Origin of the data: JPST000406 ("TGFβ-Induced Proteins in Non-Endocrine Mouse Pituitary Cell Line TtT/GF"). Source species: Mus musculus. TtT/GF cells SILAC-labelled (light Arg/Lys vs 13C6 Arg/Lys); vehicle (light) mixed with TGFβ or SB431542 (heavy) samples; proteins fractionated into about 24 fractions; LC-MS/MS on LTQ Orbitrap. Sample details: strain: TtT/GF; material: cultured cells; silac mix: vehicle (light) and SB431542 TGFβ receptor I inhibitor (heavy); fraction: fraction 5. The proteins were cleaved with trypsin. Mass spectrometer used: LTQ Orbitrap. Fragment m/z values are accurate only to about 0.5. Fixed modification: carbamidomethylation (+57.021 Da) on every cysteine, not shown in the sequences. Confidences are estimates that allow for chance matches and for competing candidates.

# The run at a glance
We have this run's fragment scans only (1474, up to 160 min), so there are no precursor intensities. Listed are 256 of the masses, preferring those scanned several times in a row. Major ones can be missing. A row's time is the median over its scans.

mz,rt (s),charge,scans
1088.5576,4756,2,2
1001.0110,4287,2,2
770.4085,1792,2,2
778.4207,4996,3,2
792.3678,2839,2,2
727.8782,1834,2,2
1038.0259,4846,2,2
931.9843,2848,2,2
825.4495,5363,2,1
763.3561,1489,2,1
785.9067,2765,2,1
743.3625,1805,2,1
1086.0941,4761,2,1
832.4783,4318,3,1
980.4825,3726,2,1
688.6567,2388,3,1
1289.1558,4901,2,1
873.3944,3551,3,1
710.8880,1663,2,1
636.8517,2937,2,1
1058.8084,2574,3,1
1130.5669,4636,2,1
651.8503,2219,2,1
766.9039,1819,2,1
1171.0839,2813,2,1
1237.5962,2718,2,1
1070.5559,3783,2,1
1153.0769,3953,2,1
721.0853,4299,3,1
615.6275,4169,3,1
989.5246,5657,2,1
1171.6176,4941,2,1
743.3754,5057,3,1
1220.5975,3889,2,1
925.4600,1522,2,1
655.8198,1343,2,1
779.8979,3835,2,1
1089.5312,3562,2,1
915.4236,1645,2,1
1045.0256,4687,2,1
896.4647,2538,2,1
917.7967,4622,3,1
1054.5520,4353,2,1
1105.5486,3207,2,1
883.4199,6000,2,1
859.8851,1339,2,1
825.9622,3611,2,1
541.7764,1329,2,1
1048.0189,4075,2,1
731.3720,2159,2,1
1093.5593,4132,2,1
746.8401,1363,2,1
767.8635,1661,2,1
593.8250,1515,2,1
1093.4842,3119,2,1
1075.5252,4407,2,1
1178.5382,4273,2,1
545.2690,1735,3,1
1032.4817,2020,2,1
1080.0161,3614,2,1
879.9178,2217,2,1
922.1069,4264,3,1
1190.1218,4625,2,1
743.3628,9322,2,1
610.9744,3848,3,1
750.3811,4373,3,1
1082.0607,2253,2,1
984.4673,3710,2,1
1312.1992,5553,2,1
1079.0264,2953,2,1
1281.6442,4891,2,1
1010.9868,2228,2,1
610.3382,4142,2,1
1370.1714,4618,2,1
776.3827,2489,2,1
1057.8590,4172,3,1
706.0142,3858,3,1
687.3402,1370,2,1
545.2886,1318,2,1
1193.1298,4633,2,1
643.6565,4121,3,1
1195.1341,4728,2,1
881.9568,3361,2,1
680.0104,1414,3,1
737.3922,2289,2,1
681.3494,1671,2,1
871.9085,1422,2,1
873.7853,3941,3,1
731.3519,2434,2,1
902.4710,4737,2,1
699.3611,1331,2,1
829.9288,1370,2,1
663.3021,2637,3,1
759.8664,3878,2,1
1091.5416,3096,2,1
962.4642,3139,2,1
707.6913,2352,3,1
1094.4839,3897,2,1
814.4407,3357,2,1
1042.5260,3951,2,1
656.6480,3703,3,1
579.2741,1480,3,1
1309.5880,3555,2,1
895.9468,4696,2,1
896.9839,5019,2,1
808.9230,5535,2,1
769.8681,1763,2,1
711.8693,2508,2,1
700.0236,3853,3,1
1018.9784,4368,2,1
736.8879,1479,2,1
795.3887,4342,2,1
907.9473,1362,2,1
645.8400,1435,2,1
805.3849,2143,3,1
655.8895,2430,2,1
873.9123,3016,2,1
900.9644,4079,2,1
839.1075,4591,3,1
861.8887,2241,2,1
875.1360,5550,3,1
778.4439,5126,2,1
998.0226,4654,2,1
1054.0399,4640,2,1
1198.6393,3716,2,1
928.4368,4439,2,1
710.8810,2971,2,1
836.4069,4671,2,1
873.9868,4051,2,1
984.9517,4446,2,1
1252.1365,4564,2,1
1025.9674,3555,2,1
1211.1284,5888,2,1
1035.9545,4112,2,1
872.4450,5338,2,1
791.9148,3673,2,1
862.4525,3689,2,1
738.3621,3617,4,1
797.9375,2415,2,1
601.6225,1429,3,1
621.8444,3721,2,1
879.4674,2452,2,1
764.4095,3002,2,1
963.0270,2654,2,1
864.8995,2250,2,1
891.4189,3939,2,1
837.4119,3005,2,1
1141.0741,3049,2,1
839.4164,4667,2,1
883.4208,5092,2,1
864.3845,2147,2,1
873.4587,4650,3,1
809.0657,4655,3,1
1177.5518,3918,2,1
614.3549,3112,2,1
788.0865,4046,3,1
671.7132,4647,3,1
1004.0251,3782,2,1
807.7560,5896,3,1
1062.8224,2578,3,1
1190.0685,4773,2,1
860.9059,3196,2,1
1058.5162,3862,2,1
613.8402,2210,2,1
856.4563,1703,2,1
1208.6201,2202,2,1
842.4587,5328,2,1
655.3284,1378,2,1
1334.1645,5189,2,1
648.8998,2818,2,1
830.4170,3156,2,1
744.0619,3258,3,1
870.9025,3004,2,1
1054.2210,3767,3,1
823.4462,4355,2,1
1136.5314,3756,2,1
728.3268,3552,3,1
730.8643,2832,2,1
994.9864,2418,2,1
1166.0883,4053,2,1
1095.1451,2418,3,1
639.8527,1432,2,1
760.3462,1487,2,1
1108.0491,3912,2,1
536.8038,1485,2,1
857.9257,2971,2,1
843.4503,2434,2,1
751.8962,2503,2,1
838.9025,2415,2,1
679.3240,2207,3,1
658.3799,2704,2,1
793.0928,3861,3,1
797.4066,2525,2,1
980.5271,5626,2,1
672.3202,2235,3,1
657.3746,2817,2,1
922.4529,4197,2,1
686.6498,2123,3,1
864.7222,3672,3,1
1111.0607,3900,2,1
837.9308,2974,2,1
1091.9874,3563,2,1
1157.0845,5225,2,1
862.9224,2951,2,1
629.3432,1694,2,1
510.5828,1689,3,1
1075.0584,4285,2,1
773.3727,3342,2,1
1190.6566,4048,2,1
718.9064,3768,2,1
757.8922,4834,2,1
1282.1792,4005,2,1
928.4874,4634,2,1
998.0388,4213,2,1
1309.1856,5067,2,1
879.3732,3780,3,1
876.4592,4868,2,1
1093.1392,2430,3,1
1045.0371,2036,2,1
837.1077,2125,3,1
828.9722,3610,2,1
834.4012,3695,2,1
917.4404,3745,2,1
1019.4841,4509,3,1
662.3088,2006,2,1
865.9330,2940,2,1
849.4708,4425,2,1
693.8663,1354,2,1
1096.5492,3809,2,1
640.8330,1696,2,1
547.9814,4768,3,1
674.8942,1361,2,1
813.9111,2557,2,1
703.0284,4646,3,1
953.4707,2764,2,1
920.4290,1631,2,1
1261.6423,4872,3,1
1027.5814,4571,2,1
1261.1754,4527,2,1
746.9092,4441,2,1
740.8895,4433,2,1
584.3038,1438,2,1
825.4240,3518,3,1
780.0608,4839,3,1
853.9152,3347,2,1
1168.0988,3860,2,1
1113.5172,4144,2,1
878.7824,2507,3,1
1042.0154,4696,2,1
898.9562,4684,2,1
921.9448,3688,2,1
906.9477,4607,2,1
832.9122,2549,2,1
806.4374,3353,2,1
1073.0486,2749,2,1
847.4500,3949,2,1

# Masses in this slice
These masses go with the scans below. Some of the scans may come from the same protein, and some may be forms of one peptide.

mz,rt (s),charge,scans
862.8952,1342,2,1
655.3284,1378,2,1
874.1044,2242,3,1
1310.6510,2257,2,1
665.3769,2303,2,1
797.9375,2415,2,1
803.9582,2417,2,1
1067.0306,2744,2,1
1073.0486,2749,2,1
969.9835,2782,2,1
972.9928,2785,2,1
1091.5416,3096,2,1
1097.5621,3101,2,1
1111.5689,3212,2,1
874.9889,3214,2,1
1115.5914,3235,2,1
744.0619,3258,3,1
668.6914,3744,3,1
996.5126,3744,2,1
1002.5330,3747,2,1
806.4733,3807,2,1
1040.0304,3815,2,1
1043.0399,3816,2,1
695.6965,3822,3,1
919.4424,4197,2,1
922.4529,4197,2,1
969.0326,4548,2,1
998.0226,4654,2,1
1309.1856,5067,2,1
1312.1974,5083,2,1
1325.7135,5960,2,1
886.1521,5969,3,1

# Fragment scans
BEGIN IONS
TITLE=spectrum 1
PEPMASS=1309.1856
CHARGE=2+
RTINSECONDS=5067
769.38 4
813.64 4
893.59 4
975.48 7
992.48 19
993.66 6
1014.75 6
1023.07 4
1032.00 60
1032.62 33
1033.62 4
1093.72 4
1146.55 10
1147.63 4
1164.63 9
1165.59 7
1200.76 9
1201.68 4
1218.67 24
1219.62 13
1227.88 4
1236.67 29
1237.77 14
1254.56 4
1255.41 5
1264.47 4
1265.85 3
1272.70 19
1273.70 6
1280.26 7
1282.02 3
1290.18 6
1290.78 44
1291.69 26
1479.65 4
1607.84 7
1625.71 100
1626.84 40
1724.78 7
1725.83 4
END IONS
Best candidate: NVLLDPQLVPGGGASEMAVAHALTEK (tentative, 60%)
Source protein: T-complex protein 1 subunit gamma (Cct3, P80318), if the peptide is right
Ions assigned: y17 = 1625.71, y21 2+ = 1032.00, y17 iso1 = 1626.84, b9 = 992.48, b11 = 1146.55, b9-NH3 = 975.48, y18 = 1724.78, y17-H2O = 1607.84, b9 iso1 = 993.66, b11 iso1 = 1147.63, y18 iso1 = 1725.83, y7 = 769.38, b8 = 893.59

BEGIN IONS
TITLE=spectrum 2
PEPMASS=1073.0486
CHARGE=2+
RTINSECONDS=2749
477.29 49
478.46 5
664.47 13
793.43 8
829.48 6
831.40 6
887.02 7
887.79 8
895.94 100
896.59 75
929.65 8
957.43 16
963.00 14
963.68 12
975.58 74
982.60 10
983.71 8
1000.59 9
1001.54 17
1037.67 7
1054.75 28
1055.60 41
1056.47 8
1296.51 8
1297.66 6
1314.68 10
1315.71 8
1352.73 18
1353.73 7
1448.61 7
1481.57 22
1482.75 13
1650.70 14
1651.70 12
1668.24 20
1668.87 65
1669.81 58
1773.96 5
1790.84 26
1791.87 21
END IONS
Best candidate: GYK[Label:13C(6)]PPDEGPSEYQTIPLNK[Label:13C(6)] (fairly confident, 90%)
Source protein: COP9 signalosome complex subunit 5 (Cops5, O35864)
Ions assigned: y16 2+ = 895.94, b15 = 1668.87, b15 iso1 = 1669.81, y4 = 477.29, y16 = 1790.84, y13 = 1481.57, y16 iso1 = 1791.87, y12 = 1352.73, b15-H2O = 1650.70, y17 2+ = 963.00, b6 = 664.47, y13 iso1 = 1482.75, b15-H2O iso1 = 1651.70, y8 = 982.60, b7 = 793.43, b9-H2O = 929.65, y12 iso1 = 1353.73, y16-H2O 2+ = 887.02, y16-NH3 = 1773.96, y4 iso1 = 478.46

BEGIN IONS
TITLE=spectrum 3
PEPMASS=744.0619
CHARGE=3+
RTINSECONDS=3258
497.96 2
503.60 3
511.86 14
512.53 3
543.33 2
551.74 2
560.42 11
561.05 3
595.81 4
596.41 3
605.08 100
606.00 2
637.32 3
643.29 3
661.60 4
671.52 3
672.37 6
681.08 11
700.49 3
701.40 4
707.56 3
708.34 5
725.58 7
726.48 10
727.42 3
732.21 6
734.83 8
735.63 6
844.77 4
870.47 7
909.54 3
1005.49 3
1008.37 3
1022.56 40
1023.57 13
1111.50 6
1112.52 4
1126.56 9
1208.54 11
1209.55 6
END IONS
Best candidate: QSRPPLTELPPGSPETPGLEK (fairly confident, 90%)
Source protein: Receptor-interacting serine/threonine-protein kinase 3 (Ripk3, Q9QZL0)
Ions assigned: y12 2+ = 605.08, b9 = 1022.56, b9 2+ = 511.86, b9 iso1 = 1023.57, y12 = 1208.54, b13 2+ = 681.08, b10 2+ = 560.42, y8 = 870.47, y12 iso1 = 1209.55, y11 = 1111.50, y11 iso1 = 1112.52, b9-NH3 = 1005.49, b12 2+ = 637.32, b8 = 909.54, y5 = 543.33

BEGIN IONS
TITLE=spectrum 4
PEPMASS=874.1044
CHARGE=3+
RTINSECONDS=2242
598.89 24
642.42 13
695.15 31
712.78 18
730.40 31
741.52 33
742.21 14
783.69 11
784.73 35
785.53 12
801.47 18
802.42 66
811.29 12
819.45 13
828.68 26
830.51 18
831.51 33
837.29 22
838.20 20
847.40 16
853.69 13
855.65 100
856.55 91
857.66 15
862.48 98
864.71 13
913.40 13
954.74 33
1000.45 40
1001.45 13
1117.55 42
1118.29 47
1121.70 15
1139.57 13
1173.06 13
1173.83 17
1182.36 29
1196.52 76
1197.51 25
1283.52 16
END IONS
Best candidate: EKEPTKPLESPTSPVSNETTSSFK (fairly confident, 90%)
Source protein: A-kinase anchor protein 12 (Akap12, Q9WTQ5)
Ions assigned: y11 = 1196.52, y21 2+ = 1117.55, y9 = 1000.45, y15 2+ = 784.73, y14 2+ = 741.52, y18 2+ = 954.74, y23 3+ = 831.51, y22 2+ = 1182.36, y11 iso1 = 1197.51, y11 2+ = 598.89, y12 = 1283.52, b10-H2O = 1121.70, y8 = 913.40, b10 = 1139.57, y9 iso1 = 1001.45, y12 2+ = 642.42, b15 2+ = 811.29

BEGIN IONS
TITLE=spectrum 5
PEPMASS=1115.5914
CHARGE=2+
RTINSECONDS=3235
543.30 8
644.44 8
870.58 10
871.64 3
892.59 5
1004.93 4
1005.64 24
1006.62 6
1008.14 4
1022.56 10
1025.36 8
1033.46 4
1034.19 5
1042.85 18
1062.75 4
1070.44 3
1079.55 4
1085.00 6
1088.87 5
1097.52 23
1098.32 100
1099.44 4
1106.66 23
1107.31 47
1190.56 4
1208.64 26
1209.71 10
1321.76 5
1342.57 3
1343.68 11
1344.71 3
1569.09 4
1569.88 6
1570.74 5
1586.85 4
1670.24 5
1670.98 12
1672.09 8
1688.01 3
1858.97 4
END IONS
Same neutral mass as scan 3, in a different charge state and at about the same time. Shared peaks include scan 3's b9, y5, y8 and y12.
Best candidate: QSRPPLTELPPGSPETPGLEK (fairly confident, 90%)
Source protein: Receptor-interacting serine/threonine-protein kinase 3 (Ripk3, Q9QZL0)
Ions assigned: y12 = 1208.64, b9-NH3 = 1005.64, precursor-H2O 2+ = 1106.66, b20 2+ or y20-H2O 2+ = 1042.85, b16-NH3 = 1670.98, b13-NH3 = 1343.68, y12 iso1 = 1209.71, b9 = 1022.56, y8 = 870.58, y6 = 644.44, b16-NH3 iso1 = 1672.09, y5 = 543.30, b9-NH3 iso1 = 1006.62, b15-NH3 = 1569.88, b8-NH3 = 892.59, y13 = 1321.76, b15-NH3 iso1 = 1570.74, y18 = 1858.97, y12-H2O = 1190.56, y19 2+ = 1008.14, b15 = 1586.85, b16 = 1688.01, y8 iso1 = 871.64, b13-NH3 iso1 = 1344.71

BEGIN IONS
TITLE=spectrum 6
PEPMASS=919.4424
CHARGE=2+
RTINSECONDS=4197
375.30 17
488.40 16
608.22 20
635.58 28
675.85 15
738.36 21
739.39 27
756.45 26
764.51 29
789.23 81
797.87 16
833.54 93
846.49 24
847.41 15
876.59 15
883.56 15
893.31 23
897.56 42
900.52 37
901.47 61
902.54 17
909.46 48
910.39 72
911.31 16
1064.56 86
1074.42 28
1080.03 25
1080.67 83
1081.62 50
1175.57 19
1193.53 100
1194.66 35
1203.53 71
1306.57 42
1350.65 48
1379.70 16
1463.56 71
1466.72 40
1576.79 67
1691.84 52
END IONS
Best candidate: TAAQCLEHYEFLLDK (confident, 99%)
Source protein: Cell division cycle 5-like protein (Cdc5l, Q6A068)
Ions assigned: y9 = 1193.53, y13 2+ = 833.54, y8 = 1064.56, b13 2+ or y12-H2O 2+ = 789.23, precursor-H2O 2+ = 910.39, b10 = 1203.53, b12 = 1463.56, b13 = 1576.79, b14 = 1691.84, b11 = 1350.65, y10 = 1306.57, y11 = 1466.72, y9 iso1 = 1194.66, y6 = 764.51, y5 = 635.58, b9 = 1074.42, b7-H2O = 756.45, b14 2+ = 846.49, b8-H2O = 893.31, y9-H2O or a10 = 1175.57, y3 = 375.30, y4 = 488.40, y12 2+ = 797.87, b11 2+ = 675.85

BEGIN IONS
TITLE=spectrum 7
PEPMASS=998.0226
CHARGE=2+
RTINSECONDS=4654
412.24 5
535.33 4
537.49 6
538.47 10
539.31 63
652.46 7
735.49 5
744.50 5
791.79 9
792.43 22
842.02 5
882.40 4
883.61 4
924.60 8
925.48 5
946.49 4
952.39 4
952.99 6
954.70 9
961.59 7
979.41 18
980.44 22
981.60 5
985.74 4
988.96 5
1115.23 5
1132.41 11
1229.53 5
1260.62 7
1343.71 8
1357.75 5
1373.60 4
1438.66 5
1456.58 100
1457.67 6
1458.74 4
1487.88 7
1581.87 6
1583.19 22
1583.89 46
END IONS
Best candidate: AIGAVPLIQGEYMIPCEK[Label:13C(6)] (fairly confident, 90%)
Source protein: Cathepsin D (Ctsd, P18242)
Ions assigned: y4 = 539.31, y13 = 1583.89, y13 2+ = 792.43, y9 = 1132.41, b13 = 1343.71, y10 = 1260.62, y5 = 652.46, precursor-H2O 2+ = 988.96, y14 2+ = 842.02, b8 = 735.49, b14-H2O = 1438.66, b5 = 412.24, y11 = 1373.60, y7 = 946.49

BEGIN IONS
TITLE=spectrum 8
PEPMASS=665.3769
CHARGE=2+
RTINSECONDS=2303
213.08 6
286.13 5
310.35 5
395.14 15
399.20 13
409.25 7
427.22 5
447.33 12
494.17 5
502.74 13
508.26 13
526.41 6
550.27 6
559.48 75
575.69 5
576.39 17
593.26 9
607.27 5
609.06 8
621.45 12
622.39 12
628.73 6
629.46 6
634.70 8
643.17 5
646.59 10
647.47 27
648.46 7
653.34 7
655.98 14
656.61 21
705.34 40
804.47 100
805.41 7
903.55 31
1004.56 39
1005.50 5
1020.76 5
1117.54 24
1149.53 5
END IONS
Best candidate: IVITVVEEHER[Label:13C(6)] (confident, 99%)
Source protein: Plectin (Plec, Q9QXS1)
Ions assigned: y6 = 804.47, y9 2+ = 559.48, y5 = 705.34, y8 = 1004.56, y7 = 903.55, y9 = 1117.54, precursor-H2O 2+ = 656.61, y4 = 576.39, y8 2+ = 502.74, y3 = 447.33, y10 2+ = 609.06, b4-H2O = 409.25, y6 iso1 = 805.41, b2 = 213.08, b5 = 526.41, y2 = 310.35, b4 = 427.22, y8 iso1 = 1005.50, b9 = 1020.76

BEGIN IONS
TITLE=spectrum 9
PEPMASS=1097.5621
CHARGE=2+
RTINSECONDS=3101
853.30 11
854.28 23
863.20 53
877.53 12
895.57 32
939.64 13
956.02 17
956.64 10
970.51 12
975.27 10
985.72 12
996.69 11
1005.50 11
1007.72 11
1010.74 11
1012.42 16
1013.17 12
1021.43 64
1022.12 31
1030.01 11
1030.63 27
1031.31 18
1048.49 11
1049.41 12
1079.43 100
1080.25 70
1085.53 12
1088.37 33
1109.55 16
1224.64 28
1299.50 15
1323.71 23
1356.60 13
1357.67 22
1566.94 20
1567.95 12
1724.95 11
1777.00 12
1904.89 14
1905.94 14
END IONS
Best candidate: SPVADSAGWVDVDK[Label:13C(6)]ETLQHK[Label:13C(6)] (confident, 99%)
Source protein: Sulfide:quinone oxidoreductase, mitochondrial (Sqor, Q9R112)
Ions assigned: b19 2+ = 1021.43, y15 2+ = 863.20, precursor-H2O 2+ = 1088.37, y7 = 895.57, y10 = 1224.64, y11 = 1323.71, y13 = 1566.94, y17 2+ = 956.02, y9 = 1109.55, b13 = 1299.50, b18 = 1904.89, b18 iso1 = 1905.94, b17 = 1777.00, b11 = 1085.53, b10 = 970.51, y7-H2O = 877.53, y13 iso1 = 1567.95, y18 2+ = 1005.50, y15 = 1724.95, y8 = 1010.74, y18-H2O 2+ = 996.69, b9-H2O = 853.30

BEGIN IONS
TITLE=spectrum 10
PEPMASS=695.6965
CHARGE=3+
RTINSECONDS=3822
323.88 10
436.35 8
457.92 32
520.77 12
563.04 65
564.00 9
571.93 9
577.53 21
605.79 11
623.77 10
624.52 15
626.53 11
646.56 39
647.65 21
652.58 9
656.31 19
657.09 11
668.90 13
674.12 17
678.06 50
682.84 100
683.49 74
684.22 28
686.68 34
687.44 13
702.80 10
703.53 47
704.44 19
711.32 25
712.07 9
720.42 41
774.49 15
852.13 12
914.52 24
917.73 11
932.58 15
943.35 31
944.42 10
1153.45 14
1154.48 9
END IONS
Best candidate: ISMSHEEEPLGTAGPLALAR[Label:13C(6)] (fairly confident, 90%)
Source protein: Mannose-1-phosphate guanylyltransferase catalytic subunit beta (Gmppb, Q8BTZ7)
Ions assigned: b13-H2O 2+ = 682.84, y12-H2O 2+ = 563.04, y7 = 703.53, b14 2+ = 720.42, y6 = 646.56, y10-H2O 2+ = 457.92, b8 or y18 2+ = 943.35, b14-H2O 2+ = 711.32, y6 iso1 = 647.65, b10 2+ = 577.53, b12 2+ = 656.31, y7 iso1 = 704.44, y8 = 774.49, y10 = 932.58, b10 = 1153.45, b9 2+ = 520.77, b17-H2O 2+ = 852.13, b18 2+ = 917.73, b11 2+ = 605.79, y6 2+ = 323.88, b10 iso1 = 1154.48, y12 2+ = 571.93, y4 = 436.35

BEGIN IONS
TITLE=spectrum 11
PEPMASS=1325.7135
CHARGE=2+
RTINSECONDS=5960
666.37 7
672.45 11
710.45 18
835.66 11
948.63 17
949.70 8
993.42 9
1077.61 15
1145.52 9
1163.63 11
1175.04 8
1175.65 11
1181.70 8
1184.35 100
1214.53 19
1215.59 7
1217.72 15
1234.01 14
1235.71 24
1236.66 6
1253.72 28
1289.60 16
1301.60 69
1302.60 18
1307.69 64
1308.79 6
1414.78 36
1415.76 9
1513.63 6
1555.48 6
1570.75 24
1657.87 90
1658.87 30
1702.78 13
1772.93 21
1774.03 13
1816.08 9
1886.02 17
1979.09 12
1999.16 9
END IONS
Best candidate: ALVPAAELLDSGVISHELYQQLQR (confident, 99%)
Source protein: Plectin (Plec, Q9QXS1)
Ions assigned: y21 2+ = 1184.35, y14 = 1657.87, y10 = 1301.60, y11 = 1414.78, y14 iso1 = 1658.87, y13 = 1570.75, y15 = 1772.93, y9 = 1214.53, y10 iso1 = 1302.60, y16 = 1886.02, y7 = 948.63, y8 = 1077.61, y22 2+ = 1234.01, y15 iso1 = 1774.03, b19 = 1979.09, y6 = 835.66, y5 = 672.45, b18 = 1816.08, y17 = 1999.16, b10 = 993.42, y11 iso1 = 1415.76, y7 iso1 = 949.70, y9 iso1 = 1215.59

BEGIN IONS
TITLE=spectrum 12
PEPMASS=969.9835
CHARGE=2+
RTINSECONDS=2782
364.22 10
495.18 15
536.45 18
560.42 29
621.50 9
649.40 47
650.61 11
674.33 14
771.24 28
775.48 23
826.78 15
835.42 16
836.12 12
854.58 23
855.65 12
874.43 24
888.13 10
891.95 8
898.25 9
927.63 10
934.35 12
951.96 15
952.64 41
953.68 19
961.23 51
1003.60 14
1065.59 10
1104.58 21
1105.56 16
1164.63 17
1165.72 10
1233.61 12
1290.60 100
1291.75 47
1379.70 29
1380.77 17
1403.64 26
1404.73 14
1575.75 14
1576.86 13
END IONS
Best candidate: VGIEHIGETEVTNPVGCK (confident, 99%)
Source protein: E3 SUMO-protein ligase RanBP2 (Ranbp2, Q9ERU9)
Ions assigned: y12 = 1290.60, precursor-H2O 2+ = 961.23, b6 = 649.40, y12 iso1 = 1291.75, y5 = 560.42, b13 = 1379.70, y14 2+ = 771.24, y13 = 1403.64, y8 = 874.43, y7 = 775.48, y10 = 1104.58, b5 = 536.45, b13 iso1 = 1380.77, b11 = 1164.63, b8 = 835.42, y10 iso1 = 1105.56, y9 = 1003.60, y6 = 674.33, y13 iso1 = 1404.73, b15 = 1575.75, b15 iso1 = 1576.86, y11 = 1233.61, b10 = 1065.59, b11 iso1 = 1165.72, y3 = 364.22, a6 = 621.50, y16 2+ = 891.95

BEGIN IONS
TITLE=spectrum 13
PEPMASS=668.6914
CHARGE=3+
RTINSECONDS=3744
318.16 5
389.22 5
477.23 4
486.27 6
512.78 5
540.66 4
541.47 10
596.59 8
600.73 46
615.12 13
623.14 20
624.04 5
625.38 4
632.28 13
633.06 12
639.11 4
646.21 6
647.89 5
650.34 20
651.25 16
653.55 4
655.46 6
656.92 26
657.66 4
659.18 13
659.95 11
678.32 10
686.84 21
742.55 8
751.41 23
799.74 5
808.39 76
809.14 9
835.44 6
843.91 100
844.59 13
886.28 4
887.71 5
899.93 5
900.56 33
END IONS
Best candidate: GFLANEQYGALR[Label:13C(6)]PDLAEK[Label:13C(6)] (confident, 99%)
Source protein: 5'(3')-deoxyribonucleotidase, cytosolic type (Nt5c, Q9JM14)
Ions assigned: y15 2+ = 843.91, y14 2+ = 808.39, y16 3+ = 600.73, y16 2+ = 900.56, y13 2+ = 751.41, y12 2+ = 686.84, y11 2+ = 623.14, b6 = 632.28, y10 2+ = 541.47, y6 = 678.32, b5-NH3 = 486.27, b3 = 318.16, y9 2+ = 512.78, b4 = 389.22

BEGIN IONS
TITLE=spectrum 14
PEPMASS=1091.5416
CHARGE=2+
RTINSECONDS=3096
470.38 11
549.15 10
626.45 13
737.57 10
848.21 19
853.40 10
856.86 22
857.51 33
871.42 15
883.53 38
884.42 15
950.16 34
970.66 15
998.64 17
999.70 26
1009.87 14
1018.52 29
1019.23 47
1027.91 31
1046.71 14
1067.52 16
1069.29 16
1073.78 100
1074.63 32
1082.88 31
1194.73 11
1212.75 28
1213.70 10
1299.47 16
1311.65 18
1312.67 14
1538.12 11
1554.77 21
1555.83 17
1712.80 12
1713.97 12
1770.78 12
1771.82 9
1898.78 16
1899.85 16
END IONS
Relative to scan 9, this peptide measures about 12.04 Da lighter. Recurring here: scan 9's b10 and b13. Moved by the same mass: that scan's y7 to 883.53, y8 to 998.64, y10 to 1212.75, y11 to 1311.65, y13 to 1554.77.
Best candidate: SPVADSAGWVDVDKETLQHK (confident, 99%)
Source protein: Sulfide:quinone oxidoreductase, mitochondrial (Sqor, Q9R112)
Ions assigned: y7 = 883.53, y17 2+ or b18 2+ = 950.16, precursor-H2O 2+ = 1082.88, b19 2+ = 1018.52, y10 = 1212.75, y18 2+ = 999.70, y15 2+ = 856.86, y13 = 1554.77, y15-H2O 2+ = 848.21, y11 = 1311.65, y8 = 998.64, y13 iso1 = 1555.83, b13 = 1299.47, y17 or b18 = 1898.78, b11-H2O = 1067.52, y7 iso1 = 884.42, b10 = 970.66, b9 = 871.42, y11 iso1 = 1312.67, y5 = 626.45, y15 = 1712.80, y15 iso1 = 1713.97, b17 = 1770.78, b5 = 470.38, y10-H2O = 1194.73, y10 iso1 = 1213.70, b9-H2O = 853.40, b17 iso1 = 1771.82

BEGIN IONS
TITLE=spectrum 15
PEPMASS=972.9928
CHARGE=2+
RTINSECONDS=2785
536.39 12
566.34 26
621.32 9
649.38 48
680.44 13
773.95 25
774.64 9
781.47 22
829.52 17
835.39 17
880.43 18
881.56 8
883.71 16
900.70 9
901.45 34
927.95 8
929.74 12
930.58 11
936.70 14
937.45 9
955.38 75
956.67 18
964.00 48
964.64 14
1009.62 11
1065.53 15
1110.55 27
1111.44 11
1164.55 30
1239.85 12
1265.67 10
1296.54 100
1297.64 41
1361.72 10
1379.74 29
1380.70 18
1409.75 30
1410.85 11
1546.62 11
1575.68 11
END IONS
Compared with scan 12, this peptide measures about 6.02 Da heavier. The peaks in common include scan 12's b5, b6, b8, b10, b11, b13 and b15. Moved by the same mass: scan 12's y5 to 566.34, y6 to 680.44, y7 to 781.47, y8 to 880.43, y9 to 1009.62.
Best candidate: VGIEHIGETEVTNPVGCK[Label:13C(6)] (confident, 99%)
Source protein: E3 SUMO-protein ligase RanBP2 (Ranbp2, Q9ERU9)
Ions assigned: y12 = 1296.54, b6 = 649.38, precursor-H2O 2+ = 964.00, y12 iso1 = 1297.64, y13 = 1409.75, b11 = 1164.55, b13 = 1379.74, y10 = 1110.55, y5 = 566.34, y14 2+ = 773.95, y7 = 781.47, b13 iso1 = 1380.70, y8 = 880.43, b8 = 835.39, b10 = 1065.53, b9 = 936.70, y6 = 680.44, y11 = 1239.85, b5 = 536.39, y14 = 1546.62, y9 = 1009.62, y10 iso1 = 1111.44, y13 iso1 = 1410.85, b15 = 1575.68, b12 = 1265.67, b13-H2O = 1361.72, a6 = 621.32, y8 iso1 = 881.56

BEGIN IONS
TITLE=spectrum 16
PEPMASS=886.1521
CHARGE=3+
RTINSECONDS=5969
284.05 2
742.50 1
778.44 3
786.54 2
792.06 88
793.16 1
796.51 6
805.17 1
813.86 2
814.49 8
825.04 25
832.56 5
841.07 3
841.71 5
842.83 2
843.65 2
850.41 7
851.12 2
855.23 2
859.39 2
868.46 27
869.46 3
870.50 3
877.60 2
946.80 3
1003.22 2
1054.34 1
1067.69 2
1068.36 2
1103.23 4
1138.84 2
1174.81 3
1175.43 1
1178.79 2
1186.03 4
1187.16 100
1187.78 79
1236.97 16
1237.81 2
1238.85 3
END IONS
Best candidate: ALVPAAELLDSGVISHELYQQLQR[Label:13C(6)] (confident, 99%)
Source protein: Plectin (Plec, Q9QXS1)
Ions assigned: y21 2+ = 1187.16, y21 3+ = 792.06, y22 3+ = 825.04, y22 2+ or b13 = 1236.97, y6 = 841.71, y14 2+ = 832.56, y19 2+ = 1103.23, b23 2+ = 1238.85, y16 2+ = 946.80, b22 2+ = 1174.81, y6 iso1 = 842.83

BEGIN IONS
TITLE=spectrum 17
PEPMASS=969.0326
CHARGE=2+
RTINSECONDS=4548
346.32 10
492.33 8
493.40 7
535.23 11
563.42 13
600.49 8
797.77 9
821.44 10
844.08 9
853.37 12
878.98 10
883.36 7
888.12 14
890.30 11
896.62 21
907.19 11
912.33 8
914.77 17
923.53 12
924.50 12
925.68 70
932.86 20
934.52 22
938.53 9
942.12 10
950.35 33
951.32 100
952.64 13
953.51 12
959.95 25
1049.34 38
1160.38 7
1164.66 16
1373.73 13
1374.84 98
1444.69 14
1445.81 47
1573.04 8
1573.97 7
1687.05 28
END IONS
Best candidate: HLLQAPLDDAQEILQAR[Label:13C(6)] (confident, 99%)
Source protein: Protein transport protein Sec23B (Sec23b, Q9D662)
Ions assigned: y12 = 1374.84, y13 = 1445.81, y9 = 1049.34, y15 = 1687.05, precursor-H2O 2+ = 959.95, y8 = 934.52, y10 = 1164.66, b13 = 1444.69, b5 = 563.42, a5 = 535.23, b3-H2O = 346.32, b16 2+ = 878.98, y15 2+ = 844.08, b4 = 492.33

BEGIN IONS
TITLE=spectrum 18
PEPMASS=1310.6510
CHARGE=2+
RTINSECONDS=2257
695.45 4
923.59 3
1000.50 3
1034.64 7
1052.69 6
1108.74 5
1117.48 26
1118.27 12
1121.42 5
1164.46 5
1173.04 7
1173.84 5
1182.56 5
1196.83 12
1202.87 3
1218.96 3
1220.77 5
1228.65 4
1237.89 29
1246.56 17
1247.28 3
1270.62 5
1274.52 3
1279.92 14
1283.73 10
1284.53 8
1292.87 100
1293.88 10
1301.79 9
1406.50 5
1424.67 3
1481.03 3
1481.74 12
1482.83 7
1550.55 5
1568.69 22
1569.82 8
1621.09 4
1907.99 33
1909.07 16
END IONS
The same neutral mass as scan 4, in a different charge state and at about the same time. Shared peaks include that scan's y9, y11, y12 and y21 2+.
Best candidate: EKEPTKPLESPTSPVSNETTSSFK (confident, 99%)
Source protein: A-kinase anchor protein 12 (Akap12, Q9WTQ5)
Ions assigned: y18 = 1907.99, y21 2+ = 1117.48, y15 = 1568.69, y23 2+ = 1246.56, y18 iso1 = 1909.07, y11 = 1196.83, y14 = 1481.74, y12 = 1283.73, precursor-H2O 2+ = 1301.79, y12 iso1 = 1284.53, y15 iso1 = 1569.82, y14 iso1 = 1482.83, b9-H2O = 1034.64, b9 = 1052.69, y21-H2O 2+ = 1108.74, b15 = 1621.09, b6-H2O = 695.45, b8 = 923.59, b13 = 1424.67, y9 = 1000.50

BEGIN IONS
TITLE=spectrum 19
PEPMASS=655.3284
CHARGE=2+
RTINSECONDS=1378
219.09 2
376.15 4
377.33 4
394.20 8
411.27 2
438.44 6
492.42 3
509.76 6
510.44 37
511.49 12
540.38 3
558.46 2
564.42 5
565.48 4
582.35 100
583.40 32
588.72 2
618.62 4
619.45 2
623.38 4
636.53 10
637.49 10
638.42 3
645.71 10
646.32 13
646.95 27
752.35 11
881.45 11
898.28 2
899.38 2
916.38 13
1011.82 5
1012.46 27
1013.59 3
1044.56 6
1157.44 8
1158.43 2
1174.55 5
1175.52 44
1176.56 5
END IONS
Best candidate: K[Label:13C(6)]YMEENDQLK[Label:13C(6)] (confident, 99%)
Source protein: B-cell receptor-associated protein 31 (Bcap31, Q61335)
Ions assigned: y9 = 1175.52, y8 = 1012.46, b7 = 916.38, precursor-H2O 2+ = 646.32, y7 = 881.45, y6 = 752.35, y3 = 394.20, b8 = 1044.56, y9 iso1 = 1176.56, y5 = 623.38, b4-H2O = 540.38, y8 iso1 = 1013.59, b4 = 558.46, b7-H2O = 898.28, b3-H2O = 411.27

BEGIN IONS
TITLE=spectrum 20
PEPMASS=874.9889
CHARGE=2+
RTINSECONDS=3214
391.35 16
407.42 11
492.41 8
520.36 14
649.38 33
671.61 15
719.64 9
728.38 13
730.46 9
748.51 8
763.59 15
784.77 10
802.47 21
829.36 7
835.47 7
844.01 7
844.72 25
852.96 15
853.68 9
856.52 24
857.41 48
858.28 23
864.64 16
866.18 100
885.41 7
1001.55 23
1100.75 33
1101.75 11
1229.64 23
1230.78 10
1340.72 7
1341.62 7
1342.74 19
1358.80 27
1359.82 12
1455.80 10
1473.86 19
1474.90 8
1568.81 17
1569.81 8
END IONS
Best candidate: LR[Label:13C(6)]DEEVHTGLGELLR[Label:13C(6)] (confident, 99%)
Source protein: Serpin H1 (Serpinh1, P19324)
Ions assigned: precursor-H2O 2+ = 866.18, y10 = 1100.75, b5 = 649.38, y12 = 1358.80, y11 = 1229.64, y9 = 1001.55, b12 = 1342.74, y13 = 1473.86, b14 = 1568.81, b3 = 391.35, y8 = 864.64, y7 = 763.59, b4 = 520.36, b13 2+ or y13-H2O 2+ = 728.38, y12 iso1 = 1359.82, y10 iso1 = 1101.75, y3 = 407.42, b13 = 1455.80, y11 iso1 = 1230.78, b6-H2O = 730.46, b6 = 748.51, a4 or y9-H2O 2+ = 492.41, b14 iso1 = 1569.81, y13 iso1 = 1474.90, b7 = 885.41, y12-H2O = 1340.72

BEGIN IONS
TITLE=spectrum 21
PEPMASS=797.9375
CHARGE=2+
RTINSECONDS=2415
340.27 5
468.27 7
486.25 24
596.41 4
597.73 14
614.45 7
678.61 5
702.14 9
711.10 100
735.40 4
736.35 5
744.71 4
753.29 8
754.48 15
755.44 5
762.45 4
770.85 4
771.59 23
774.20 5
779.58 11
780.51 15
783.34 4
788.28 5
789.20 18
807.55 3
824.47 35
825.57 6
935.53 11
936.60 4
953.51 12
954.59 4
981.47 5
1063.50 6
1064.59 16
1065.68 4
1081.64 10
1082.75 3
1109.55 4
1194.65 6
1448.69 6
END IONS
Best candidate: SSPEIQEPIKPLEK (confident, 99%)
Source protein: RAB11-binding protein RELCH (Relch, Q148V7)
Ions assigned: y12 2+ = 711.10, y7 = 824.47, y4 = 486.25, precursor-H2O 2+ = 789.20, y9-NH3 = 1064.59, y13 2+ = 754.48, y10 2+ = 597.73, y8 = 953.51, y8-H2O = 935.53, y9 = 1081.64, y12-H2O 2+ = 702.14, b7-H2O = 753.29, y5 = 614.45, b13 = 1448.69, y7 iso1 = 825.57, y10 = 1194.65, y9-H2O = 1063.50, b9 = 981.47, b10 = 1109.55, y9-NH3 iso1 = 1065.68, y8 iso1 = 954.59, y8-H2O iso1 = 936.60, y5-H2O = 596.41, y7-NH3 = 807.55, y9 iso1 = 1082.75

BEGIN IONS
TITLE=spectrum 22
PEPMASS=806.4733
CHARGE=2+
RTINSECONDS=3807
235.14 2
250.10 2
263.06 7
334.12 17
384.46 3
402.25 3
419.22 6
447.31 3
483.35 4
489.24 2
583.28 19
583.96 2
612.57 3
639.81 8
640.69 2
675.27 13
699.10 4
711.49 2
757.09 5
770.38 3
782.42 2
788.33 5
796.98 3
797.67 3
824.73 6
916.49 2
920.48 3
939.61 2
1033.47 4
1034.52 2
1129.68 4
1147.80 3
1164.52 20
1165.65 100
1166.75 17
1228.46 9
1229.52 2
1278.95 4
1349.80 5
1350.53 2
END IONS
Best candidate: VYALPEDLVEVK[Label:13C(6)]PK[Label:13C(6)] (confident, 99%)
Source protein: Plastin-3 (Pls3, Q99K51)
Ions assigned: y10 = 1165.65, y10 2+ = 583.28, y10 iso1 = 1166.75, b3 = 334.12, y12 2+ = 675.27, b11 = 1228.46, y11 2+ = 639.81, b2 = 263.06, y7 = 824.73, a4 = 419.22, y12 = 1349.80, b7 = 788.33, y13 2+ = 757.09, b10 = 1129.68, y11 = 1278.95, y4 = 483.35, y10-H2O = 1147.80, b7-H2O = 770.38, y3 = 384.46, precursor-H2O 2+ = 797.67, b4 = 447.31, y5 = 612.57, y8 = 939.61, y6 = 711.49, y2 = 250.10, b11 iso1 = 1229.52, a2 = 235.14

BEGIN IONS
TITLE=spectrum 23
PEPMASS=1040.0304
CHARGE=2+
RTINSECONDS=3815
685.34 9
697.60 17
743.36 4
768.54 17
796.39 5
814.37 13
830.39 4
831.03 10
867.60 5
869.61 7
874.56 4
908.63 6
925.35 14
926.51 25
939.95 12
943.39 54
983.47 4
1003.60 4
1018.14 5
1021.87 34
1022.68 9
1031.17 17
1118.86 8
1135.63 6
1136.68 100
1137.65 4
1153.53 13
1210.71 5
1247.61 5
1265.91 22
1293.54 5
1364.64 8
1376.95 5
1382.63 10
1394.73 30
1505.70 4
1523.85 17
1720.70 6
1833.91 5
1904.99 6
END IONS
Relative to scan 10, this peptide measures about 6.02 Da lighter. The peaks in common include that scan's b10. Shifted by that mass: scan 10's y7 to 697.60, y8 to 768.54, y10 to 926.51.
Best candidate: ISMSHEEEPLGTAGPLALAR (confident, 99%)
Source protein: Mannose-1-phosphate guanylyltransferase catalytic subunit beta (Gmppb, Q8BTZ7)
Ions assigned: y12 = 1136.68, b8 = 943.39, y14 = 1394.73, y10 = 926.51, y13 = 1265.91, precursor-H2O 2+ = 1031.17, y7 = 697.60, y15 = 1523.85, y8 = 768.54, b8-H2O = 925.35, b10 = 1153.53, b7 = 814.37, y18 2+ = 939.95, b13 = 1382.63, y16 2+ = 831.03, b6 = 685.34, b13-H2O = 1364.64, y9 = 869.61, b19 = 1904.99, b10-H2O = 1135.63, y10-H2O = 908.63, b12-H2O = 1293.54, y13-H2O = 1247.61, b18 = 1833.91, b7-H2O = 796.39, b11 = 1210.71, y12 iso1 = 1137.65, y19 2+ = 983.47, y15-H2O = 1505.70, y17 2+ = 874.56

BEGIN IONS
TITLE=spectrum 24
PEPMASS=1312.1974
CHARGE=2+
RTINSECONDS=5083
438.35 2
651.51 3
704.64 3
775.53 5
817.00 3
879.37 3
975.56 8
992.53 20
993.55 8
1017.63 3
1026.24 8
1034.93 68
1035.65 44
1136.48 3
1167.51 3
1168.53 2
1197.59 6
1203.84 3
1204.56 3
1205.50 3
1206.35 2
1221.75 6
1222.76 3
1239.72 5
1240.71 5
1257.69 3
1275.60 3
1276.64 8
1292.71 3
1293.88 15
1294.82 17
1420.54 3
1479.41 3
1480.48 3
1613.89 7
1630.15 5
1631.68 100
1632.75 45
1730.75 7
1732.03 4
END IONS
Best candidate: NVLLDPQLVPGGGASEMAVAHALTEK[Label:13C(6)] (fairly confident, 90%)
Source protein: T-complex protein 1 subunit gamma (Cct3, P80318)
Ions assigned: y17 = 1631.68, y21 2+ = 1034.93, y17 iso1 = 1632.75, b9 = 992.53, b9-NH3 = 975.56, b9 iso1 = 993.55, y17-H2O = 1613.89, y18 = 1730.75, y7 = 775.53, y11 = 1205.50, y12 = 1292.71, y12-NH3 = 1275.60, y14 = 1420.54, b12 = 1203.84, y11 iso1 = 1206.35

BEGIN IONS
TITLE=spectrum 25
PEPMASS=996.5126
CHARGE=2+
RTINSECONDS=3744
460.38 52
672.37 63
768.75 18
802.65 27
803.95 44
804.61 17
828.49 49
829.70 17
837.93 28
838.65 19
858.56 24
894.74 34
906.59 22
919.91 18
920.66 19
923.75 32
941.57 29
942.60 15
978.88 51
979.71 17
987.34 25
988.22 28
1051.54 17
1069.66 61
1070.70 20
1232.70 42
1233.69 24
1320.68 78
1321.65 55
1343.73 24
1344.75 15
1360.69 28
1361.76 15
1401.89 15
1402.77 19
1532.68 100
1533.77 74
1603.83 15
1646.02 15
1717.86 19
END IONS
Against scan 13, the neutral mass is about 12.04 Da lighter. Moved by the same mass, divided by the ion's charge: that scan's y14 2+ to 802.65, y15 2+ to 837.93, y16 2+ to 894.74.
Best candidate: GFLANEQYGALRPDLAEK (confident, 99%)
Source protein: 5'(3')-deoxyribonucleotidase, cytosolic type (Nt5c, Q9JM14)
Ions assigned: b14 = 1532.68, b12 = 1320.68, b14 iso1 = 1533.77, y6 = 672.37, y10 = 1069.66, b12 iso1 = 1321.65, y4 = 460.38, y7 = 828.49, y11 = 1232.70, y16 2+ = 894.74, b17 2+ = 923.75, y8 = 941.57, y12 = 1360.69, y15 2+ = 837.93, y14 2+ = 802.65, precursor-H2O 2+ = 987.34, y11 iso1 = 1233.69, y12-NH3 = 1343.73, y10 iso1 = 1070.70, b10 = 1051.54, y8 iso1 = 942.60, y12 iso1 = 1361.76, y12-NH3 iso1 = 1344.75, y14 = 1603.83

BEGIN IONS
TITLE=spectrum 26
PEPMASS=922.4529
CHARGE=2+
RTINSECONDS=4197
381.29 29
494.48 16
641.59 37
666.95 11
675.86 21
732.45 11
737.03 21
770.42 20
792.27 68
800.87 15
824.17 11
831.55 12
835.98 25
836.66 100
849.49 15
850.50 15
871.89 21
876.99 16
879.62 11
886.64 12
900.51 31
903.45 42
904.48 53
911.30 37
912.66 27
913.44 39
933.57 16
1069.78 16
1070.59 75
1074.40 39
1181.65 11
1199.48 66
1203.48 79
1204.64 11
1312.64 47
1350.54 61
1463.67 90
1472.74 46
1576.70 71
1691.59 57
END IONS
Compared with scan 6, the neutral mass is about 6.02 Da heavier. Shared peaks include scan 6's b9, b10, b11, b11 2+, b12 and b13. Shifted by that mass: scan 6's y3 to 381.29, y4 to 494.48, y6 to 770.42, y8 to 1070.59, y9 to 1199.48.
Best candidate: TAAQCLEHYEFLLDK[Label:13C(6)] (confident, 99%)
Source protein: Cell division cycle 5-like protein (Cdc5l, Q6A068)
Ions assigned: y13 2+ = 836.66, b12 = 1463.67, b10 = 1203.48, y8 = 1070.59, b13 = 1576.70, y9 = 1199.48, b11 = 1350.54, y10 = 1312.64, y11 = 1472.74, precursor-H2O 2+ = 913.44, b9 = 1074.40, b8 = 911.30, y3 = 381.29, b11 2+ = 675.86, y11 2+ = 737.03, y14 2+ = 871.89, y6 = 770.42, y4 = 494.48, y7 = 933.57, y12 2+ = 800.87, y9-H2O = 1181.65, b12 2+ = 732.45, b11-H2O 2+ = 666.95, b10 iso1 = 1204.64

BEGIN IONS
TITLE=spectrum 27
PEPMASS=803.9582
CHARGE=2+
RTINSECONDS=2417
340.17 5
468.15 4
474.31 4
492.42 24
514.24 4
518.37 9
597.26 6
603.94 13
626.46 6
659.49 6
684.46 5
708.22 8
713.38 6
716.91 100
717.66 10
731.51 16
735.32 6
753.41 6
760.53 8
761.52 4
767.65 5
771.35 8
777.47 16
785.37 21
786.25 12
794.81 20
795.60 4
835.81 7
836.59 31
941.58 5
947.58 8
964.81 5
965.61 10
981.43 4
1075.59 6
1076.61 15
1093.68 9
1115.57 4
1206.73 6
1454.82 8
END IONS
Against scan 21, the neutral mass is about 12.04 Da heavier. Recurring here: that scan's b9. Shifted by that mass: scan 21's y5 to 626.46, y7 to 836.59, y8 to 965.61, y9 to 1093.68, y10 to 1206.73.
Best candidate: SSPEIQEPIK[Label:13C(6)]PLEK[Label:13C(6)] (confident, 99%)
Source protein: RAB11-binding protein RELCH (Relch, Q148V7)
Ions assigned: y12 2+ = 716.91, y7 = 836.59, y4 = 492.42, precursor-H2O 2+ = 794.81, y9-NH3 = 1076.61, y10 2+ = 603.94, y8 = 965.61, y9 = 1093.68, b7 = 771.35, y12-H2O 2+ = 708.22, b13 = 1454.82, y8-H2O = 947.58, y13 2+ = 760.53, y5 = 626.46, y10 = 1206.73, b7-H2O = 753.41, y9-H2O = 1075.59, y11-H2O 2+ = 659.49, b10 = 1115.57, b9 = 981.43, b5 = 514.24

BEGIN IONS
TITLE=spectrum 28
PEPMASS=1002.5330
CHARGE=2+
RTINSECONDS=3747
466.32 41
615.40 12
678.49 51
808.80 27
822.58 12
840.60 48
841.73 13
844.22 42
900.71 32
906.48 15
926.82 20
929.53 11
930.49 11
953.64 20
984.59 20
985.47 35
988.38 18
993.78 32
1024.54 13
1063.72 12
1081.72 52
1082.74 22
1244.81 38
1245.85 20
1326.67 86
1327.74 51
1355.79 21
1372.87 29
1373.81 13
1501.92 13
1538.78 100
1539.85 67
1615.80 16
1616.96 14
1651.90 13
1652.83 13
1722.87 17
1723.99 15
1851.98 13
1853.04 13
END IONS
The same neutral mass as scan 13, at another charge and at about the same time. Shared peaks include scan 13's y6, y14 2+, y15 2+ and y16 2+.
Best candidate: GFLANEQYGALR[Label:13C(6)]PDLAEK[Label:13C(6)] (confident, 99%)
Source protein: 5'(3')-deoxyribonucleotidase, cytosolic type (Nt5c, Q9JM14)
Ions assigned: b14 = 1538.78, b12 = 1326.67, b14 iso1 = 1539.85, y10 = 1081.72, y6 = 678.49, b12 iso1 = 1327.74, y7 = 840.60, y15 2+ = 844.22, y4 = 466.32, y11 = 1244.81, precursor-H2O 2+ = 993.78, y16 2+ = 900.71, y12 = 1372.87, y14 2+ = 808.80, y10 iso1 = 1082.74, y12-NH3 = 1355.79, y11 iso1 = 1245.85, b17 2+ = 926.82, y8 = 953.64, b16 = 1722.87, y14 = 1615.80, b8-NH3 = 906.48, b16 iso1 = 1723.99, y14 iso1 = 1616.96, y9 = 1024.54, b15 iso1 = 1652.83, y12 iso1 = 1373.81, b15 = 1651.90, y13 = 1501.92, b17 = 1851.98, b17 iso1 = 1853.04, y7 iso1 = 841.73, y7-H2O = 822.58, y10-H2O = 1063.72, b6-NH3 = 615.40

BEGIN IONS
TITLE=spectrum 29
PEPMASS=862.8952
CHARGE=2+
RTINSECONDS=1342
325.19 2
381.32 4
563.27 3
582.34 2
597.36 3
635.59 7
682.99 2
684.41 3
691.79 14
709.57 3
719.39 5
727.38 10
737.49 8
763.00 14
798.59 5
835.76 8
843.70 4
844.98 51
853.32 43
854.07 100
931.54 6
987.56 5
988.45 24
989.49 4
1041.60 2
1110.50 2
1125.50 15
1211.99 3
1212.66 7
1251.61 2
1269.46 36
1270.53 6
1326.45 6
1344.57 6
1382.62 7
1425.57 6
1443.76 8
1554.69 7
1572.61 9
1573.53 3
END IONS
Best candidate: EAAALGSHGSCSSEVEK[Label:13C(6)] (confident, 99%)
Source protein: V-type proton ATPase subunit G 1 (Atp6v1g1, Q9CR51)
Ions assigned: precursor-H2O 2+ = 854.07, y12 = 1269.46, y9 = 988.45, y10 = 1125.50, y15 2+ = 763.00, y13 2+ = 691.79, y14 2+ = 727.38, b16 = 1572.61, b8 = 737.49, b15 = 1443.76, b16-H2O = 1554.69, y11 = 1212.66, y13 = 1382.62, y12 2+ = 635.59, y8 = 931.54, b14 = 1344.57, y12 iso1 = 1270.53, b15-H2O = 1425.57, b14-H2O = 1326.45, y16 2+ = 798.59, b8-H2O = 719.39, y9 iso1 = 989.49, y3 = 381.32, y6 = 684.41, y10 2+ = 563.27, y5 = 597.36, b16 iso1 = 1573.53, b4-H2O = 325.19, y13-H2O 2+ = 682.99, y12-H2O = 1251.61, b12-H2O = 1110.50, b7-H2O = 582.34, b11 = 1041.60

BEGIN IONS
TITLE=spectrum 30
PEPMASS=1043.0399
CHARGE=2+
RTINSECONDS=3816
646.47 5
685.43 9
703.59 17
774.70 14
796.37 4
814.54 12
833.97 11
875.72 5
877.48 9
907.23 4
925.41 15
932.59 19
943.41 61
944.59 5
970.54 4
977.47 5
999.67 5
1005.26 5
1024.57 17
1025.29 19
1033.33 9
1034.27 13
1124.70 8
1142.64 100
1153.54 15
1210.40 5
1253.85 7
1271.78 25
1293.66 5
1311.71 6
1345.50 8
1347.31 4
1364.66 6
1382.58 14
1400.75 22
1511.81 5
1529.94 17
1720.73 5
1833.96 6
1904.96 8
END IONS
The same neutral mass as scan 10, at another charge and at about the same time. Shared peaks include scan 10's b10, y6, y7, y8 and y10.
Best candidate: ISMSHEEEPLGTAGPLALAR[Label:13C(6)] (confident, 99%)
Source protein: Mannose-1-phosphate guanylyltransferase catalytic subunit beta (Gmppb, Q8BTZ7)
Ions assigned: y12 = 1142.64, b8 = 943.41, y13 = 1271.78, y14 = 1400.75, y10 = 932.59, y15 = 1529.94, y7 = 703.59, b10 = 1153.54, b8-H2O = 925.41, y8 = 774.70, b13 = 1382.58, precursor-H2O 2+ = 1034.27, b7 = 814.54, y16 2+ = 833.97, b6 or y7-H2O = 685.43, y17 2+ = 877.48, y12-H2O = 1124.70, b19 = 1904.96, y13-H2O = 1253.85, b13-H2O = 1364.66, b12 = 1311.71, b18 = 1833.96, b11 = 1210.40, y6 = 646.47, y19-H2O 2+ = 977.47, y9 = 875.72, b8 iso1 = 944.59, b12-H2O = 1293.66, b17 = 1720.73, y15-H2O = 1511.81, b7-H2O = 796.37

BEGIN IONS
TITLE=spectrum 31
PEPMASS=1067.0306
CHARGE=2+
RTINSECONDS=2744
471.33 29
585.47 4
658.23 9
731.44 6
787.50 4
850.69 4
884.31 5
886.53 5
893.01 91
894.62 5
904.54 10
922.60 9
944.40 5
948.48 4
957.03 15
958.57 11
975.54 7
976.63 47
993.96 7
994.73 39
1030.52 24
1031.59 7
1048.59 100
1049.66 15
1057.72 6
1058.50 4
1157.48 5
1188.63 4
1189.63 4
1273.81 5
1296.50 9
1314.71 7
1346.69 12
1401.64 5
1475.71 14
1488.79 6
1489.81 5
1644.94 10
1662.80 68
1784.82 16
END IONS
Best candidate: GYKPPDEGPSEYQTIPLNK (fairly confident, 90%)
Source protein: COP9 signalosome complex subunit 5 (Cops5, O35864)
Ions assigned: y16 2+ = 893.01, b15 = 1662.80, y8 = 976.63, y4 = 471.33, y16 = 1784.82, y17 2+ = 957.03, y13 = 1475.71, y12 = 1346.69, y8-H2O = 958.57, b6 = 658.23, b18 2+ = 993.96, b11 = 1157.48, b7 = 787.50

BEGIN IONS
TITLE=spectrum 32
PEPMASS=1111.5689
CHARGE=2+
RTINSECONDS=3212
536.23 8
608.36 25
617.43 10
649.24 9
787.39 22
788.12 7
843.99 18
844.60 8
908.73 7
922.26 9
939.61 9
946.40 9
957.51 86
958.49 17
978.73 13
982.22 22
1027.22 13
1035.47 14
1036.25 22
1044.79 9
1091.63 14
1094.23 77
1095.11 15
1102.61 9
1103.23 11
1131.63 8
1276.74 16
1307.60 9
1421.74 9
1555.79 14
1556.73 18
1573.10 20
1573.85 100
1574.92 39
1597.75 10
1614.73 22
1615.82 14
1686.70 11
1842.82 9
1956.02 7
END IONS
Best candidate: CVFELPAENAK[Label:13C(6)]PHDVEINK[Label:13C(6)] (confident, 99%)
Source protein: Vesicle-associated membrane protein-associated protein B (Vapb, Q9QY76)
Ions assigned: y14 = 1573.85, y8 = 957.51, y14 iso1 = 1574.92, y5 = 608.36, b14 = 1614.73, y14 2+ = 787.39, y17 2+ = 982.22, y15 2+ = 843.99, y14-NH3 = 1556.73, y8 iso1 = 958.49, y11 = 1276.74, b14 iso1 = 1615.82, y14-H2O = 1555.79, y9 = 1091.63, b18 2+ = 1035.47, b17 2+ = 978.73, b14-NH3 = 1597.75, precursor-H2O 2+ = 1102.61, b8 = 946.40, b5 = 649.24, b16 = 1842.82, b4 = 536.23, b10 = 1131.63, b17 = 1956.02, y16 2+ = 908.73

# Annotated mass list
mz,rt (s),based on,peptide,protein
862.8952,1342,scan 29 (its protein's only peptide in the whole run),EAAALGSHGSCSSEVEK[Label:13C(6)],Atp6v1g1 (rests on one peptide)
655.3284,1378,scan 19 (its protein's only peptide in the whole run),K[Label:13C(6)]YMEENDQLK[Label:13C(6)],Bcap31 (rests on one peptide)
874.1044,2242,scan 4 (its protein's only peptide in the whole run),EKEPTKPLESPTSPVSNETTSSFK,Akap12 (rests on one peptide)
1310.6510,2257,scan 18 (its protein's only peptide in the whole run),EKEPTKPLESPTSPVSNETTSSFK,Akap12 (rests on one peptide)
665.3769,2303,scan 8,IVITVVEEHER[Label:13C(6)],Plec
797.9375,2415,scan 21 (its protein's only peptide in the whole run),SSPEIQEPIKPLEK,Relch (rests on one peptide)
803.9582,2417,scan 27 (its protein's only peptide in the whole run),SSPEIQEPIK[Label:13C(6)]PLEK[Label:13C(6)],Relch (rests on one peptide)
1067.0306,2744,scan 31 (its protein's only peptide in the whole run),GYKPPDEGPSEYQTIPLNK,Cops5 (rests on one peptide)
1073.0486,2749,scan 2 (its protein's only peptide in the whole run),GYK[Label:13C(6)]PPDEGPSEYQTIPLNK[Label:13C(6)],Cops5 (rests on one peptide)
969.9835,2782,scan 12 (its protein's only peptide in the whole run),VGIEHIGETEVTNPVGCK,Ranbp2 (rests on one peptide)
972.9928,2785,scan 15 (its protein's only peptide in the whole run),VGIEHIGETEVTNPVGCK[Label:13C(6)],Ranbp2 (rests on one peptide)
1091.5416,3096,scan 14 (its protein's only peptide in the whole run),SPVADSAGWVDVDKETLQHK,Sqor (rests on one peptide)
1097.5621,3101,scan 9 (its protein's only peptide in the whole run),SPVADSAGWVDVDK[Label:13C(6)]ETLQHK[Label:13C(6)],Sqor (rests on one peptide)
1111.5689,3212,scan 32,CVFELPAENAK[Label:13C(6)]PHDVEINK[Label:13C(6)],Vapb
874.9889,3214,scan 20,LR[Label:13C(6)]DEEVHTGLGELLR[Label:13C(6)],Serpinh1
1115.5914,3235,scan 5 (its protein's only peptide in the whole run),QSRPPLTELPPGSPETPGLEK,Ripk3 (rests on one peptide)
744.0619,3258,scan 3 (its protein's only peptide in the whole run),QSRPPLTELPPGSPETPGLEK,Ripk3 (rests on one peptide)
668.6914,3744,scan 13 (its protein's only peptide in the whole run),GFLANEQYGALR[Label:13C(6)]PDLAEK[Label:13C(6)],Nt5c (rests on one peptide)
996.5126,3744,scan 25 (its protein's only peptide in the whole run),GFLANEQYGALRPDLAEK,Nt5c (rests on one peptide)
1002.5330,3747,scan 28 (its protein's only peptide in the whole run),GFLANEQYGALR[Label:13C(6)]PDLAEK[Label:13C(6)],Nt5c (rests on one peptide)
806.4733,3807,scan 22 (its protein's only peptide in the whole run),VYALPEDLVEVK[Label:13C(6)]PK[Label:13C(6)],Pls3 (rests on one peptide)
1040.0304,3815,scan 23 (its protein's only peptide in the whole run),ISMSHEEEPLGTAGPLALAR,Gmppb (rests on one peptide)
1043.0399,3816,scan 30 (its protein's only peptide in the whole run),ISMSHEEEPLGTAGPLALAR[Label:13C(6)],Gmppb (rests on one peptide)
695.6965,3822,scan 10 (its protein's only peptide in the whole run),ISMSHEEEPLGTAGPLALAR[Label:13C(6)],Gmppb (rests on one peptide)
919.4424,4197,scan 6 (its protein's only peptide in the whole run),TAAQCLEHYEFLLDK,Cdc5l (rests on one peptide)
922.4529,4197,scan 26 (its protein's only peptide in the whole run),TAAQCLEHYEFLLDK[Label:13C(6)],Cdc5l (rests on one peptide)
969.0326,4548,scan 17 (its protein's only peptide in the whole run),HLLQAPLDDAQEILQAR[Label:13C(6)],Sec23b (rests on one peptide)
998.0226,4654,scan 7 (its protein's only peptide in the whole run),AIGAVPLIQGEYMIPCEK[Label:13C(6)],Ctsd (rests on one peptide)
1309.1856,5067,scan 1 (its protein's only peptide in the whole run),NVLLDPQLVPGGGASEMAVAHALTEK (uncertain),"Cct3, if the peptide is right (rests on one peptide)"
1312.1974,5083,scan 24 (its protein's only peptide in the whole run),NVLLDPQLVPGGGASEMAVAHALTEK[Label:13C(6)],Cct3 (rests on one peptide)
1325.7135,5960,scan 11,ALVPAAELLDSGVISHELYQQLQR,Plec
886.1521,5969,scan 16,ALVPAAELLDSGVISHELYQQLQR[Label:13C(6)],Plec

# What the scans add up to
- Scans 8, 11 and 16: 2 peptides of Plectin (Plec, Q9QXS1). These scans cover residues 3102-3112 and 3123-3146 of its 4691 residues.